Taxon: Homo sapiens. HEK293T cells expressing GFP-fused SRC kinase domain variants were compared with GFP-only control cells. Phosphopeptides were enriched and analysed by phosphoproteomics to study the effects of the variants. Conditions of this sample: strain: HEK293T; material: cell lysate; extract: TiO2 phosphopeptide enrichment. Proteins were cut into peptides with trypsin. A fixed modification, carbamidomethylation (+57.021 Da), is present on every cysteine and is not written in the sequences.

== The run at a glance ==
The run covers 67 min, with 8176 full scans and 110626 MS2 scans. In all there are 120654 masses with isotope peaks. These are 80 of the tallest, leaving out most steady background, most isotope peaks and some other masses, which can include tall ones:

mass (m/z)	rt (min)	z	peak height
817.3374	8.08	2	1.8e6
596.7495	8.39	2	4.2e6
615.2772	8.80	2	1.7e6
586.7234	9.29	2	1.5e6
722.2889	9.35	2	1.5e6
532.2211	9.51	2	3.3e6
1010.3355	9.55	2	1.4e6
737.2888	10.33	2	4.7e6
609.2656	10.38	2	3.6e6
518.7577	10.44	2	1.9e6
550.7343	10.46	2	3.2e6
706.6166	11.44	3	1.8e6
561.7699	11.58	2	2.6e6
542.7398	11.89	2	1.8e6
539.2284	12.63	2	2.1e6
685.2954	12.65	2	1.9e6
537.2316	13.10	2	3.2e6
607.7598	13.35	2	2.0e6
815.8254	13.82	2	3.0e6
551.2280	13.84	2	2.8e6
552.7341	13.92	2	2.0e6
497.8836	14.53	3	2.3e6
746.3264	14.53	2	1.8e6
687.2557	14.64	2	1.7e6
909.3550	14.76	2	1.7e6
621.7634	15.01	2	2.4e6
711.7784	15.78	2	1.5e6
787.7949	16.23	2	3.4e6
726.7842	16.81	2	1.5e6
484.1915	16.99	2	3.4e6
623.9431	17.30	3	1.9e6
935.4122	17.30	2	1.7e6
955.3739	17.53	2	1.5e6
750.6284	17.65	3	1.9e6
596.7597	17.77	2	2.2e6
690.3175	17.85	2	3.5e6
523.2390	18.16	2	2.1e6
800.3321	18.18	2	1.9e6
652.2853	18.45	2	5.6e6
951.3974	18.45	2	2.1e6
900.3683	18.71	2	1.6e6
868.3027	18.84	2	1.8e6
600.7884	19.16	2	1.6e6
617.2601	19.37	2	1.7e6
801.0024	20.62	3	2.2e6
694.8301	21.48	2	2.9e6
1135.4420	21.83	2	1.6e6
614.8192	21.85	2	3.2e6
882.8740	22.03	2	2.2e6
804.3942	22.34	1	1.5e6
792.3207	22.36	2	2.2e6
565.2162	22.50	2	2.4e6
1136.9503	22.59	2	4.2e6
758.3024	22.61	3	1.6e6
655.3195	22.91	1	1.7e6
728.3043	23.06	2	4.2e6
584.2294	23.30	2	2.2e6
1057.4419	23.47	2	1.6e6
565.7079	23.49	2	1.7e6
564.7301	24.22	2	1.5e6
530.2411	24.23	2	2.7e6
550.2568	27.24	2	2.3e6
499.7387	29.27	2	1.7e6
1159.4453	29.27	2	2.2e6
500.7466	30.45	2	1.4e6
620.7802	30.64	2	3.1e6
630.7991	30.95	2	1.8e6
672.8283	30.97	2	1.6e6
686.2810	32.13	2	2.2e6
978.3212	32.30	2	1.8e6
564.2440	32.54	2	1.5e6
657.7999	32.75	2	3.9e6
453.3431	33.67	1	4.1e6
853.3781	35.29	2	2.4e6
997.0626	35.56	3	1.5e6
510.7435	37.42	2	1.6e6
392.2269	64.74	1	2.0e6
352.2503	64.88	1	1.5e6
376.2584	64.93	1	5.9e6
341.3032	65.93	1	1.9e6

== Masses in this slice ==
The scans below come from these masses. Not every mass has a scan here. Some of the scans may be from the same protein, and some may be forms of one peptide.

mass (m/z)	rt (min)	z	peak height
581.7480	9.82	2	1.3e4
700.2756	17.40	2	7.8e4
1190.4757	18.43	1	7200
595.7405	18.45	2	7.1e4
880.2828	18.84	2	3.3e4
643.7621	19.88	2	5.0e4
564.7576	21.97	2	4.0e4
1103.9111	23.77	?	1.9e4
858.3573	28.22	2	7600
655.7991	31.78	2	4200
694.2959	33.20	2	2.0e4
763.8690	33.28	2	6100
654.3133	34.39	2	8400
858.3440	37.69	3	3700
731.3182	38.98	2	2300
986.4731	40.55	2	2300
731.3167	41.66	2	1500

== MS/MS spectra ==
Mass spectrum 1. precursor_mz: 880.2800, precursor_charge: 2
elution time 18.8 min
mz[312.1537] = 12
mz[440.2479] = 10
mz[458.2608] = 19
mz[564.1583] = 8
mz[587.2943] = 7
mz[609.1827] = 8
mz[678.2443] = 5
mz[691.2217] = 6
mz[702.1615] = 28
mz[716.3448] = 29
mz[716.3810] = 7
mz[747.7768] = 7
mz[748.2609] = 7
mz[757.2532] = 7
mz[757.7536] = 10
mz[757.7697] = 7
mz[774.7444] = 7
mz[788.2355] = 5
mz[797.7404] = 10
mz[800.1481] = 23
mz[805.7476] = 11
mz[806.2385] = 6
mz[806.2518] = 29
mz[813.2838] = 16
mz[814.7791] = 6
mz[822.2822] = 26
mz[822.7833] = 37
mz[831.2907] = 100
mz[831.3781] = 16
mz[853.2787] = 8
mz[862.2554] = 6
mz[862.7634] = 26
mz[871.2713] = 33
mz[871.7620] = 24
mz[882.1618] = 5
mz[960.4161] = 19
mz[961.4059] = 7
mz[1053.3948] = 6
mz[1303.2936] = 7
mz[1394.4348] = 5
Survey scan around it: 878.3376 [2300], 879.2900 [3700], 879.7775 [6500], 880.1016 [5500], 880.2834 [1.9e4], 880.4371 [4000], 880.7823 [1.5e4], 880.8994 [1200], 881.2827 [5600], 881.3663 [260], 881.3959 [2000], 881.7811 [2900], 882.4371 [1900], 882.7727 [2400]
Annotation: nothing assigned
Candidate peptides: unassigned

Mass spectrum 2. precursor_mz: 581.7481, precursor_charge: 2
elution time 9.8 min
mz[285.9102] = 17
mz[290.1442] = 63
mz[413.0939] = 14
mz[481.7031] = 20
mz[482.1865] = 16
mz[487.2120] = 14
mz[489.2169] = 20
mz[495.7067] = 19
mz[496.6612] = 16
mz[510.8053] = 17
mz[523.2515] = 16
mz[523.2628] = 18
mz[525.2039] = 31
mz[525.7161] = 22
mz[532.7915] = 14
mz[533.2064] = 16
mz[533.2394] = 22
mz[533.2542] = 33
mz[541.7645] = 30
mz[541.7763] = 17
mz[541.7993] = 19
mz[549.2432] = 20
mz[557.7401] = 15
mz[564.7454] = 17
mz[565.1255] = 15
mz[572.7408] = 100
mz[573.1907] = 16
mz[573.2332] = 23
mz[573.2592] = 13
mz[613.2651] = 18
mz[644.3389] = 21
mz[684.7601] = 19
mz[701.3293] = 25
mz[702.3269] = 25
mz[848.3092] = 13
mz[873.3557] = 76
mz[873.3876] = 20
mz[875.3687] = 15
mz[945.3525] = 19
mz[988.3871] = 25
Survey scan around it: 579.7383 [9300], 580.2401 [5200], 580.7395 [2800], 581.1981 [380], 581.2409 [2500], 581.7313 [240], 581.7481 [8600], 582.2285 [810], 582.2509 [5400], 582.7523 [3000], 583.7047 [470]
Annotation: {"y2": 290.1442, "y8^2": 525.2039, "b7": 873.3557, "b8": 988.3871, "y6-H2O": 701.3293, "y6-NH3": 702.3269, "y7-NH3": 945.3525, "prec-H2O^2": 572.7408, "prec-NH3^2": 573.2332}
Candidate peptides:
  LSY[Phospho]TGRDDR, probability 90%
Source protein: Cap-specific mRNA (nucleoside-2'-O-)-methyltransferase 1 (CMTR1, Q8N1G2)

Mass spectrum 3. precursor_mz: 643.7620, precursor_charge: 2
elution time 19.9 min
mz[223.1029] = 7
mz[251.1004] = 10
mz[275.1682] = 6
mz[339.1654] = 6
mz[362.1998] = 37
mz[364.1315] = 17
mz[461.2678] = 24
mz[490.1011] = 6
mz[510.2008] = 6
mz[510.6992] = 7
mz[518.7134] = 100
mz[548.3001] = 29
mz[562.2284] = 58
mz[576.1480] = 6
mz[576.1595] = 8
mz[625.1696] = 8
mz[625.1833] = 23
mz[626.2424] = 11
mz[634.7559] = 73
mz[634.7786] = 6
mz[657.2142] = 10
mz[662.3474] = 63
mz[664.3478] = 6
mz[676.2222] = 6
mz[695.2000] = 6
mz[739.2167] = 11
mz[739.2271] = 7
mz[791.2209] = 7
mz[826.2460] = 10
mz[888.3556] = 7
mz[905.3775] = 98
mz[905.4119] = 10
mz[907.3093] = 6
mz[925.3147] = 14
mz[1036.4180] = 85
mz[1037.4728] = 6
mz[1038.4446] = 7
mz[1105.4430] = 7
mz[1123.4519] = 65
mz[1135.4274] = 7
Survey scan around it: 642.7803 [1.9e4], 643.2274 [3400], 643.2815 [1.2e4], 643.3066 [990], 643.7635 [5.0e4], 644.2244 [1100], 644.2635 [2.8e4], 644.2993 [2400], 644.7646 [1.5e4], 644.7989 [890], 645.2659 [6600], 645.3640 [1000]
Annotation: {"y2": 275.1682, "y3": 362.1998, "y4": 461.2678, "y5": 548.3001, "y6": 662.3474, "y7": 905.3775, "y8": 1036.4180, "y8^2": 518.7134, "y9": 1123.4519, "y9^2": 562.2284, "b2": 251.1004, "b4": 625.1696, "b5": 739.2167, "b6": 826.2460, "b7": 925.3147, "y7-NH3": 888.3556, "y8-NH3^2": 510.2008, "y9-H2O": 1105.4430, "b3-H2O": 364.1315, "b7-H2O": 907.3093, "prec-H2O^2": 634.7559, "int SMY[Phospho]N": 576.1480}
Candidate peptides:
  YSMY[Phospho]NSVSQK, probability 99%
Source protein: Cap-specific mRNA (nucleoside-2'-O-)-methyltransferase 1 (CMTR1, Q8N1G2)

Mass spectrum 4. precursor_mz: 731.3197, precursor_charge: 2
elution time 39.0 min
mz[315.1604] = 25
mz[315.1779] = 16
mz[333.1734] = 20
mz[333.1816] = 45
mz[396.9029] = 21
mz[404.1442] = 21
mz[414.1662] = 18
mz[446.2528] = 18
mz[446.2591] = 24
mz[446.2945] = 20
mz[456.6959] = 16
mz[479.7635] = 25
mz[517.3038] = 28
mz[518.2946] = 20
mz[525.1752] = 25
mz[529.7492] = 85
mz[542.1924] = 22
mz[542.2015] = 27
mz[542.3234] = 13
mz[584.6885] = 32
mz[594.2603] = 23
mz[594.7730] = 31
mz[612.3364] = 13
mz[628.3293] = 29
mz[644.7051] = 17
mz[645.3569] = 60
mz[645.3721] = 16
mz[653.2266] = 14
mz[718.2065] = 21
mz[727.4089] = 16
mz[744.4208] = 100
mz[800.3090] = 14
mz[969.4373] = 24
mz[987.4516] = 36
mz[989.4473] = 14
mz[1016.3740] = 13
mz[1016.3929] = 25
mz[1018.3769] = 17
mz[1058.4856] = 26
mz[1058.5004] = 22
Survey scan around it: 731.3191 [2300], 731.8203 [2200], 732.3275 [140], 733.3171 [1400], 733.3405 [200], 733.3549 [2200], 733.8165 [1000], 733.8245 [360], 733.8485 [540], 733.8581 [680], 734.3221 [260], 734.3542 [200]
Annotation: {"y3": 333.1734, "y4": 446.2591, "y5": 517.3038, "y6": 645.3569, "y7": 744.4208, "y8": 987.4516, "y9": 1058.4856, "y9^2": 529.7492, "y10^2": 594.2603, "b3": 404.1442, "b5": 718.2065, "b8": 1016.3740, "y3-H2O": 315.1604, "y6-NH3": 628.3293, "y8-H2O": 969.4373, "int AY[Phospho]VQ": 542.2015}
Candidate peptides:
  [Gln->pyro-Glu]-QYEAY[Phospho]VQALEGK, probability 99%
Source protein: Pre-mRNA-splicing regulator WTAP (WTAP, Q15007)

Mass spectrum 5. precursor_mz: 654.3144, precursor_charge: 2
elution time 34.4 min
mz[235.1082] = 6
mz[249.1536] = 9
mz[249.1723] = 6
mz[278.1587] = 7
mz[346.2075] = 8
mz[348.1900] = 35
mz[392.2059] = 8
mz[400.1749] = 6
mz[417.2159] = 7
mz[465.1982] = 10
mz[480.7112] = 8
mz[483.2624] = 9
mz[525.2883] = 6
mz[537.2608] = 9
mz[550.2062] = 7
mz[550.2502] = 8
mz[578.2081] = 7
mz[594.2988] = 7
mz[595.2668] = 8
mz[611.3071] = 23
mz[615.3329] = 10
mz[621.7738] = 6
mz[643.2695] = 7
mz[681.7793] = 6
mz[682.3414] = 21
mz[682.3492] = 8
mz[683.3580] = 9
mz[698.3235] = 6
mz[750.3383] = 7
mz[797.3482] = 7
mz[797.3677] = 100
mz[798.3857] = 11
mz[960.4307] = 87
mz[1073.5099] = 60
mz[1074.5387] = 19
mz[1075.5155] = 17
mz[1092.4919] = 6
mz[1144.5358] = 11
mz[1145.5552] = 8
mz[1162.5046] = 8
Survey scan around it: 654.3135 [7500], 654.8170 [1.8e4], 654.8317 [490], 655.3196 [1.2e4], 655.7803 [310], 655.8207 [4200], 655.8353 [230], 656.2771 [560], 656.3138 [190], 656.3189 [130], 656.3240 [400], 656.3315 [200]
Annotation: {"y5": 611.3071, "y6": 682.3414, "y7": 797.3677, "y8": 960.4307, "y8^2": 480.7112, "y9": 1073.5099, "y9^2": 537.2608, "y10": 1144.5358, "b2": 235.1082, "b3": 348.1900, "int SFET": 465.1982}
Candidate peptides:
  YALYDASFETK, probability 99%
Source protein: Destrin (DSTN, P60981)

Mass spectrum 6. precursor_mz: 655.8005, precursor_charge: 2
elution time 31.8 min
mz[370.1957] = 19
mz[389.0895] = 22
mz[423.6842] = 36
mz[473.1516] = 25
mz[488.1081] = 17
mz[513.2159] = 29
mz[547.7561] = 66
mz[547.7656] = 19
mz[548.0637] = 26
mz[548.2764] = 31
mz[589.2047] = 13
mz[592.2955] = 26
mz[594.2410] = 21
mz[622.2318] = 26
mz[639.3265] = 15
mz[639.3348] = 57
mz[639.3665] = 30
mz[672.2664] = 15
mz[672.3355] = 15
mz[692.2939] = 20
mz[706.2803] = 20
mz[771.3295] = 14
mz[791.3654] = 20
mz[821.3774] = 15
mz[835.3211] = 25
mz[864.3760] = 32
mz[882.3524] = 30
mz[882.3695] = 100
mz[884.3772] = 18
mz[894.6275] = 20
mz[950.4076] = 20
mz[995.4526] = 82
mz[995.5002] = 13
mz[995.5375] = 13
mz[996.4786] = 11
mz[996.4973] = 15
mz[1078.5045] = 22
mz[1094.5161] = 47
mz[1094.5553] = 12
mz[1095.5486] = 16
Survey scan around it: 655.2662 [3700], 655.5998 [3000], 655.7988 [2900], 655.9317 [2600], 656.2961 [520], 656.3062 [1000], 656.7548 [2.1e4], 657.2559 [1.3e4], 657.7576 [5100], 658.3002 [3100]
Annotation: {"y5": 639.3348, "y6": 882.3695, "y7": 995.4526, "y8": 1094.5161, "y8^2": 547.7656, "b5": 672.2664, "b6": 835.3211}
Candidate peptides:
  SEVLY[Phospho]YTVEK, probability 99%
Source protein: Inositol hexakisphosphate kinase 2 (IP6K2, Q9UHH9)

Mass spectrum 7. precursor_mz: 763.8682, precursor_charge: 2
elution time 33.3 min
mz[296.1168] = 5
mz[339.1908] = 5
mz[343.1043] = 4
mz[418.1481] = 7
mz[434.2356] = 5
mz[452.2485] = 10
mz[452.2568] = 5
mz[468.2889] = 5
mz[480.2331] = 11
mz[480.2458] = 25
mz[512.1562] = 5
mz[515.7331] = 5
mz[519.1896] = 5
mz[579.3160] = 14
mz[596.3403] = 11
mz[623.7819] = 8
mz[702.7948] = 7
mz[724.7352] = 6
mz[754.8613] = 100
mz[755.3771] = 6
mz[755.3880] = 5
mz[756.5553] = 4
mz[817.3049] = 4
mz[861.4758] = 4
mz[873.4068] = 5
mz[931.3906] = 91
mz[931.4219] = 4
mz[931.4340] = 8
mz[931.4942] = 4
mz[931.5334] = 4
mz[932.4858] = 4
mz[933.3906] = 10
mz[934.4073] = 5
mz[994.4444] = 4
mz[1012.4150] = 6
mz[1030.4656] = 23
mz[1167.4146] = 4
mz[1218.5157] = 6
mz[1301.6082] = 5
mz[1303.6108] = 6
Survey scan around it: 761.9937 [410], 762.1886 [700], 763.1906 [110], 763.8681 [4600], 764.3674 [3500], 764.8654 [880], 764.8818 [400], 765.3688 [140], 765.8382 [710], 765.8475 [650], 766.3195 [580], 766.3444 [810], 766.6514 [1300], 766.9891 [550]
Annotation: {"y2": 418.1481, "y7": 931.3906, "y8": 1030.4656, "y8^2": 515.7331, "y11": 1301.6082, "b6": 596.3403, "y6-NH3": 817.3049, "b5-NH3": 480.2458, "b6-NH3": 579.3160, "b9-H2O": 861.4758, "prec-H2O^2": 754.8613}
Candidate peptides:
  QPSALVPSVTEY[Phospho]R, probability 85%
Source protein: Myb-related protein B (MYBL2, P10244)

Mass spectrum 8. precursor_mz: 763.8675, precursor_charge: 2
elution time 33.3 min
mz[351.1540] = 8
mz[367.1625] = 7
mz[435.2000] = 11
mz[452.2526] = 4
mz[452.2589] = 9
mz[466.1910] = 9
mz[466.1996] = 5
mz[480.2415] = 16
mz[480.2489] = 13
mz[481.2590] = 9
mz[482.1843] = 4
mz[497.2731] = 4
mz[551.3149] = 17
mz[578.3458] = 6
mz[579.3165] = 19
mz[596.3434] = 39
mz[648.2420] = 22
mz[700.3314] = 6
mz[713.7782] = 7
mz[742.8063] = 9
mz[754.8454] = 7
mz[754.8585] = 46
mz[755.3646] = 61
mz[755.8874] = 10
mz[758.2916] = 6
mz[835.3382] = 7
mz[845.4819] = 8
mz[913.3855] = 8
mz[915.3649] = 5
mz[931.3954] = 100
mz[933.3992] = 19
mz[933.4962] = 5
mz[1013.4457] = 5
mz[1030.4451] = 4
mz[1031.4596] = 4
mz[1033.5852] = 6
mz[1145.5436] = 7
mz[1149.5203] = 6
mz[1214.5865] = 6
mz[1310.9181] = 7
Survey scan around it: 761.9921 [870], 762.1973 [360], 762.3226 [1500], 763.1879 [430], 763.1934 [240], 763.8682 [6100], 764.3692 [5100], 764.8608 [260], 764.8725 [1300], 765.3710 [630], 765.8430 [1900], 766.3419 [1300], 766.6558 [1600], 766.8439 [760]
Annotation: {"y4": 648.2420, "y7": 931.3954, "y7^2": 466.1996, "y10": 1214.5865, "b5": 497.2731, "b6": 596.3434, "y7-H2O": 913.3855, "y8-NH3": 1013.4457, "b4-NH3": 367.1625, "b5-NH3": 480.2489, "b6-NH3": 579.3165, "prec-H2O^2": 754.8585, "prec-H2O^2 M+1": 755.3646}
Candidate peptides:
  QPSALVPSVTEY[Phospho]R, probability 90%
Source protein: Myb-related protein B (MYBL2, P10244)

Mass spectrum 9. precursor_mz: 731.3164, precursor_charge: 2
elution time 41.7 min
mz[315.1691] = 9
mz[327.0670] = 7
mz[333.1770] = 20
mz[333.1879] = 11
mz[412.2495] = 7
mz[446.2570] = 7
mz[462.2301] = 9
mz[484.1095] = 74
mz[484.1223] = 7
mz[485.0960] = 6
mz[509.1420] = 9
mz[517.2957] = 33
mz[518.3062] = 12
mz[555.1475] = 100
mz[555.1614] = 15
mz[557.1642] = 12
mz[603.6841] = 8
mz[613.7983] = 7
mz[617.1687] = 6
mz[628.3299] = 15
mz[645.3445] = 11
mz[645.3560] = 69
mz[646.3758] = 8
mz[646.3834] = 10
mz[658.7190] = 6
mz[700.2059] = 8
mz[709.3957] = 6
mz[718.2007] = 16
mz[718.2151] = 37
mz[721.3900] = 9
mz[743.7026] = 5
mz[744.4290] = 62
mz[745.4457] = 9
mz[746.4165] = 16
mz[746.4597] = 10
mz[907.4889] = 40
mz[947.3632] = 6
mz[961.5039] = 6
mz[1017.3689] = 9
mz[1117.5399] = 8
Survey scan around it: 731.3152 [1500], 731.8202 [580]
The same precursor as scan 4, but 3 min later. A modification may sit on another residue here, which would move the fragments between the two sites. Shared peaks include that scan's b5, y3, y4, y5, y6 and y7.
Annotation: {"y3": 333.1770, "y4": 446.2570, "y5": 517.2957, "y6": 645.3560, "y7": 744.4290, "y8": 907.4889, "b3": 484.1095, "b4": 555.1475, "b5": 718.2151, "y3-H2O": 315.1691, "y6-NH3": 628.3299, "y9-NH3": 961.5039, "b5-H2O": 700.2059}
Candidate peptides:
  [Gln->pyro-Glu]-QY[Phospho]EAYVQALEGK, probability 99%
Source protein: Pre-mRNA-splicing regulator WTAP (WTAP, Q15007)

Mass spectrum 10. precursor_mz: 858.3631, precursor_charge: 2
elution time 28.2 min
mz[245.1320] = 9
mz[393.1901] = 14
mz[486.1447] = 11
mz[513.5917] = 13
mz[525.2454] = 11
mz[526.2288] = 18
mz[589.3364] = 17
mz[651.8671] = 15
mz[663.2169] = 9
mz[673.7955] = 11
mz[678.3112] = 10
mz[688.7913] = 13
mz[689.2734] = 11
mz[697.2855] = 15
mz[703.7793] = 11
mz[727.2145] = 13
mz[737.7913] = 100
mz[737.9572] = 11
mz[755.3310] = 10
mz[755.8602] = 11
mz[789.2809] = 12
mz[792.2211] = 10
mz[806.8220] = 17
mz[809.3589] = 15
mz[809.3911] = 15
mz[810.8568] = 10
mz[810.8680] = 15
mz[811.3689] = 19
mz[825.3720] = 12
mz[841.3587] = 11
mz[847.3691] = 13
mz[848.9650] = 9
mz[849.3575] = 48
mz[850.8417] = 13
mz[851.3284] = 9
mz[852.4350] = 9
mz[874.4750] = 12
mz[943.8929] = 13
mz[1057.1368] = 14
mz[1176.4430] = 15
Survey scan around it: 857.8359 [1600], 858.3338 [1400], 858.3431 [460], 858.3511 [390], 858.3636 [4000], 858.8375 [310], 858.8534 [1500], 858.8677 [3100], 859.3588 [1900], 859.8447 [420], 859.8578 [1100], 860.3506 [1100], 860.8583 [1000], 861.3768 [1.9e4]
Annotation: {"y5": 589.3364, "b6": 792.2211, "prec-H3PO4^2": 809.3589, "prec-H2O^2": 849.3575}
Candidate peptides:
  YSMDNT[Phospho]PHTPTPFK, probability 35%
  YSMDNTPHT[Phospho]PTPFK, probability 15%
  YS[Phospho]MDNTPHTPTPFK, probability 5%
Positional isomers that this scan does not fully resolve.
Source protein: Myb-related protein B (MYBL2, P10244), if the peptide is right

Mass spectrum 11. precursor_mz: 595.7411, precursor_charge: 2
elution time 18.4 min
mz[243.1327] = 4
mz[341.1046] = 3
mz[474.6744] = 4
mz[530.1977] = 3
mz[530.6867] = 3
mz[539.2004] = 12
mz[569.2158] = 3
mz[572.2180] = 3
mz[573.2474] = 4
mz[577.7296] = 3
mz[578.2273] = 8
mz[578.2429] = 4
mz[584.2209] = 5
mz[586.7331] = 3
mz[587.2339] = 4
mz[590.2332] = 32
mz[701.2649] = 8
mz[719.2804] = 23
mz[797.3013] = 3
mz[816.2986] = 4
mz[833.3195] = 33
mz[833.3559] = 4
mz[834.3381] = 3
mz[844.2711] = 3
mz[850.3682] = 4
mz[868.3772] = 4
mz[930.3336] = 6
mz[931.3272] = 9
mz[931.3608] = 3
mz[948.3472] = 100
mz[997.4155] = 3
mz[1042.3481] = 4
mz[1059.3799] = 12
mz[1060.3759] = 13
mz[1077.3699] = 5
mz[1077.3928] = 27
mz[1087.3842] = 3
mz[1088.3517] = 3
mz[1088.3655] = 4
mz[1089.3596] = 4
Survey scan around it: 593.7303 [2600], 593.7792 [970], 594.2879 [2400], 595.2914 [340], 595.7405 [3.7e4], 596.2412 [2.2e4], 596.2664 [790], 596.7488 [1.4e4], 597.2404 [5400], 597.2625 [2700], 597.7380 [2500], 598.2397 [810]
Annotation: {"y4": 590.2332, "y5": 719.2804, "y6": 833.3195, "y7": 948.3472, "y7^2": 474.6744, "y8": 1077.3928, "y8^2": 539.2004, "b2": 243.1327, "b6": 844.2711, "y4-H2O": 572.2180, "y5-H2O": 701.2649, "y6-NH3": 816.2986, "y7-H2O": 930.3336, "y7-NH3": 931.3272, "y8-H2O": 1059.3799, "y8-NH3": 1060.3759, "y8-H2O^2": 530.1977, "y8-NH3^2": 530.6867, "b5-NH3": 584.2209, "prec-H2O^2": 586.7331, "prec-NH3^2": 587.2339}
Candidate peptides:
  IEDNEY[Phospho]TAR, probability 99%
Source protein: Tyrosine-protein kinase Yes (YES1, P07947) (or a close relative)

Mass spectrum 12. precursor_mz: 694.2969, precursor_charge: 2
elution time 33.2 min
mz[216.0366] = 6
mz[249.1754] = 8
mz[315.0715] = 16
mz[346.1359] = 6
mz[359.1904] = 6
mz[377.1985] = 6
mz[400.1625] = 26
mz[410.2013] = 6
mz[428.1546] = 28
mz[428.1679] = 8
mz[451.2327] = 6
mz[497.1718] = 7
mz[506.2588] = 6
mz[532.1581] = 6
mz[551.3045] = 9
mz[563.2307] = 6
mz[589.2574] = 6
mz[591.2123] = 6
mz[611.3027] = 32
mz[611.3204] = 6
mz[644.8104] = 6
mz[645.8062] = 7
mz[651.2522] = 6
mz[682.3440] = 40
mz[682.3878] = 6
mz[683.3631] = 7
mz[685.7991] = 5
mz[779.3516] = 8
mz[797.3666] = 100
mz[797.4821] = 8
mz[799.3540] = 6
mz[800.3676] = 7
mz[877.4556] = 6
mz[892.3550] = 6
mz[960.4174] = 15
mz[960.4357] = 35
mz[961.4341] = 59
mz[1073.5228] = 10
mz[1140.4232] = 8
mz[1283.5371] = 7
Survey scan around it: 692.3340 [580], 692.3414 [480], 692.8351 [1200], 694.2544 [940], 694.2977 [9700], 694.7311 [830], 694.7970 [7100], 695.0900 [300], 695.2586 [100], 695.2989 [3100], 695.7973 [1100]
Compared with scan 5, the neutral mass is about 79.97 Da heavier. The peaks in common include scan 5's y5, y6, y7, y8 and y9. Moved by the same mass: scan 5's b2 to 315.0715, b3 to 428.1546.
Annotation: {"y3": 377.1985, "y5": 611.3027, "y6": 682.3440, "y7": 797.3666, "y8": 960.4357, "y9": 1073.5228, "b2": 315.0715, "b3": 428.1546, "b4": 591.2123, "b9": 1140.4232, "y3-H2O": 359.1904, "y4-H2O": 506.2588, "y7-H2O": 779.3516, "a3": 400.1625}
Candidate peptides:
  Y[Phospho]ALYDASFETK, probability 99%
Source protein: Destrin (DSTN, P60981)

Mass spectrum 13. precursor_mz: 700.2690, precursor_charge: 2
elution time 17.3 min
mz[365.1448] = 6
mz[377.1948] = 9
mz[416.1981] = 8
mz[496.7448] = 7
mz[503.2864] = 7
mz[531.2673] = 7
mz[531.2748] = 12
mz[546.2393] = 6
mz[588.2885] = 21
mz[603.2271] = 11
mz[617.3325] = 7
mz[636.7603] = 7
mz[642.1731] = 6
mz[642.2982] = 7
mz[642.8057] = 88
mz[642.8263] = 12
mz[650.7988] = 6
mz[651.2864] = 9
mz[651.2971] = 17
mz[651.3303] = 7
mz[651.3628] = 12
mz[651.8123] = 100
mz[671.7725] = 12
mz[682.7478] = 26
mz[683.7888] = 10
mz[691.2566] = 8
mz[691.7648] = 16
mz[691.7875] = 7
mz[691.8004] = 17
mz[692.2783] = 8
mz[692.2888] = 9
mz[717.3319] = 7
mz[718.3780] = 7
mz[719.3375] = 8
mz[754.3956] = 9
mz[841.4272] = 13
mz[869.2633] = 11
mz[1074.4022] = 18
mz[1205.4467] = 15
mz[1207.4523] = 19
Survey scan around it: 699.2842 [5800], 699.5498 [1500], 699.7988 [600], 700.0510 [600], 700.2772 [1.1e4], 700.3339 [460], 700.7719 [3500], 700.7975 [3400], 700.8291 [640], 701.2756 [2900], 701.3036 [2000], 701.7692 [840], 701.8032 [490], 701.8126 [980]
Annotation: {"y3": 377.1948, "y5": 531.2673, "y6": 588.2885, "y7": 717.3319, "y9": 1074.4022, "y10": 1205.4467, "y10^2": 603.2271, "b7": 869.2633, "prec-H2O^2": 691.2566}
Candidate peptides:
  GHMNY[Phospho]EGPGMAR, probability 99%
Source protein: Serine/threonine-protein kinase WNK1 (WNK1, Q9H4A3)

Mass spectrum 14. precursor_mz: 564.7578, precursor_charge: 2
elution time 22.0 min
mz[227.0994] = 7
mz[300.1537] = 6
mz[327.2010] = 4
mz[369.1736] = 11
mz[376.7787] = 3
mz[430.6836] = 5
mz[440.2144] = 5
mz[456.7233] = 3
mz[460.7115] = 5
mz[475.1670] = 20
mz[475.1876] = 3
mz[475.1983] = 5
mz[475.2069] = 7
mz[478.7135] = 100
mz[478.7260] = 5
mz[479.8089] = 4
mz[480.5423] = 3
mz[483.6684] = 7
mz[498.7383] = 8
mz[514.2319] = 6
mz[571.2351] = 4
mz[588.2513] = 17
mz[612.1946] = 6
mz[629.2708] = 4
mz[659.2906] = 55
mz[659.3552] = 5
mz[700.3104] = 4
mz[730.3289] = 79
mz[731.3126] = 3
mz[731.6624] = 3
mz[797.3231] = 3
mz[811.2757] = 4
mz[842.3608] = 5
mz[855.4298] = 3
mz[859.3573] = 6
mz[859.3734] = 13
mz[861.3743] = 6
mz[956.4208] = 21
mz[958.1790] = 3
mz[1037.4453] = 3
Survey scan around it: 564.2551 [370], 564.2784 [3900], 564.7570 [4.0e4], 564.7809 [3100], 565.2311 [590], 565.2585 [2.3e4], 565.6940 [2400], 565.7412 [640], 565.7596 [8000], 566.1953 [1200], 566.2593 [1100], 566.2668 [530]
Annotation: {"y3": 475.1670, "y4": 588.2513, "y5": 659.2906, "y6": 730.3289, "y7": 859.3734, "y8": 956.4208, "y8^2": 478.7135, "y9^2": 514.2319, "int APEA": 369.1736}
Candidate peptides:
  TAPEAALY[Phospho]GR, probability 99%
Source protein: Tyrosine-protein kinase Yes (YES1, P07947) (or a close relative)

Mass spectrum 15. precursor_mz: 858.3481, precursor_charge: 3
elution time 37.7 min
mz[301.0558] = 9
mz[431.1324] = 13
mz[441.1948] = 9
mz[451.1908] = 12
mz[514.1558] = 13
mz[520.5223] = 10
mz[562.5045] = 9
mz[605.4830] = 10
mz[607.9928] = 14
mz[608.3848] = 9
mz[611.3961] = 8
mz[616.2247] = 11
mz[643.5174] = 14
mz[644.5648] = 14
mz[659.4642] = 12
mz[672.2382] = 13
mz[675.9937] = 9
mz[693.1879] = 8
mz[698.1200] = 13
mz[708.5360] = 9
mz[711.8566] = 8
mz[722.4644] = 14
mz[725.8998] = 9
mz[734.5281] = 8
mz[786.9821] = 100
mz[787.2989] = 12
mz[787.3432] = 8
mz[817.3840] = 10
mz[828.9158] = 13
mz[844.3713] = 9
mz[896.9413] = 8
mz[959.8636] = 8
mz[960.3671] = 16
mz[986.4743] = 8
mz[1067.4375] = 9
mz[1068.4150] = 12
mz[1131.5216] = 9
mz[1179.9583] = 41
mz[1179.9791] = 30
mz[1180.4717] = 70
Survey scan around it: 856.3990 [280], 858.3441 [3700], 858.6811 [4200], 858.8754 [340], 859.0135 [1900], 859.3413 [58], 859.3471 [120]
Annotation: {"y10^2": 616.2247, "y16^2": 959.8636, "y20^2": 1179.9583, "b4": 441.1948, "y16^2 M+1": 960.3671}
Candidate peptides:
  DVPEDVAQEMVESGY[Phospho]VCEGDHK, probability 50%
  DVPEDVAQEMVES[Phospho]GYVCEGDHK, probability 5%
Positional isomers that this scan does not fully resolve.
Source protein: Serine/threonine-protein kinase WNK1 (WNK1, Q9H4A3), if the peptide is right

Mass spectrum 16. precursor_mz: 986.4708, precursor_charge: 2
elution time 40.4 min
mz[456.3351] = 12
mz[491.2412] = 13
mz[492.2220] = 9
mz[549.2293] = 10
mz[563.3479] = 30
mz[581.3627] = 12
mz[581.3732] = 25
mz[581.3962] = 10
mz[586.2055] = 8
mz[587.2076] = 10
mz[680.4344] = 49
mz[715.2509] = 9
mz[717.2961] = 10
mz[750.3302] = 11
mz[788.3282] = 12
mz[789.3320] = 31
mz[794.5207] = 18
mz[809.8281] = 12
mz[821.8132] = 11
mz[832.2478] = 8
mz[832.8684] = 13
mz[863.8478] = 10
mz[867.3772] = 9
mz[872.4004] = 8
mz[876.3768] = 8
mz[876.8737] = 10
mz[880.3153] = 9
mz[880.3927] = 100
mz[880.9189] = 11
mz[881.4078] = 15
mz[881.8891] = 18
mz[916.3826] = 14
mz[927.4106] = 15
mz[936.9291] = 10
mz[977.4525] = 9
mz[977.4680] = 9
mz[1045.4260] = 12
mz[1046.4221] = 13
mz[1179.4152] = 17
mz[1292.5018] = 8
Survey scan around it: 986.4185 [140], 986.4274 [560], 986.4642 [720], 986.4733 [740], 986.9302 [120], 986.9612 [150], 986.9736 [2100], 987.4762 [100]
Annotation: {"y4": 491.2412, "y9": 1179.4152, "y10": 1292.5018, "y15^2": 880.3927, "y16^2": 936.9291, "b6": 581.3627, "b7": 680.4344, "b6-H2O": 563.3479, "prec-H2O^2": 977.4680}
Candidate peptides:
  VLPASLVISDDY[Phospho]QTENK, probability 70%
  VLPASLVIS[Phospho]DDYQTENK, probability 15%
Positional isomers that this scan does not fully resolve.
Source protein: TELO2-interacting protein 2 (TTI2, Q6NXR4)

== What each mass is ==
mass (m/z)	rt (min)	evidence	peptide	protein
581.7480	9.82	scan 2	LSY[Phospho]TGRDDR	CMTR1
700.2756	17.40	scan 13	GHMNY[Phospho]EGPGMAR	WNK1
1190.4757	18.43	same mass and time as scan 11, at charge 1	IEDNEY[Phospho]TAR	YES1 (or a close relative)
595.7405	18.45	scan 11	IEDNEY[Phospho]TAR	YES1 (or a close relative)
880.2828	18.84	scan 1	unassigned	-
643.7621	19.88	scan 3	YSMY[Phospho]NSVSQK	CMTR1
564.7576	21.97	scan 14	TAPEAALY[Phospho]GR	YES1 (or a close relative)
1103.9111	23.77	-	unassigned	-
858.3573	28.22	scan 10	YSMDNT[Phospho]PHTPTPFK (only a guess)	MYBL2, if the peptide is right
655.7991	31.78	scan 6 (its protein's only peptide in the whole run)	SEVLY[Phospho]YTVEK	IP6K2 (rests on one peptide)
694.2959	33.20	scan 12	Y[Phospho]ALYDASFETK	DSTN
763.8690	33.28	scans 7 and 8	QPSALVPSVTEY[Phospho]R	MYBL2
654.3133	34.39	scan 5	YALYDASFETK	DSTN
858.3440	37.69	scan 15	DVPEDVAQEMVESGY[Phospho]VCEGDHK (uncertain)	WNK1, if the peptide is right
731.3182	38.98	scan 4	[Gln->pyro-Glu]-QYEAY[Phospho]VQALEGK	WTAP
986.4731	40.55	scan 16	VLPASLVISDDY[Phospho]QTENK (site uncertain)	TTI2
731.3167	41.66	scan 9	[Gln->pyro-Glu]-QY[Phospho]EAYVQALEGK	WTAP

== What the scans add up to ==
- Scans 2 and 3: 2 peptides of Cap-specific mRNA (nucleoside-2'-O-)-methyltransferase 1 (CMTR1, Q8N1G2). These scans cover residues 84-93 and 733-741 of its 835 residues.
- Scans 11 and 14: 2 peptides of Tyrosine-protein kinase Yes (YES1, P07947). These scans cover residues 421-429 and 439-448 of its 543 residues. Each could also come from a close relative.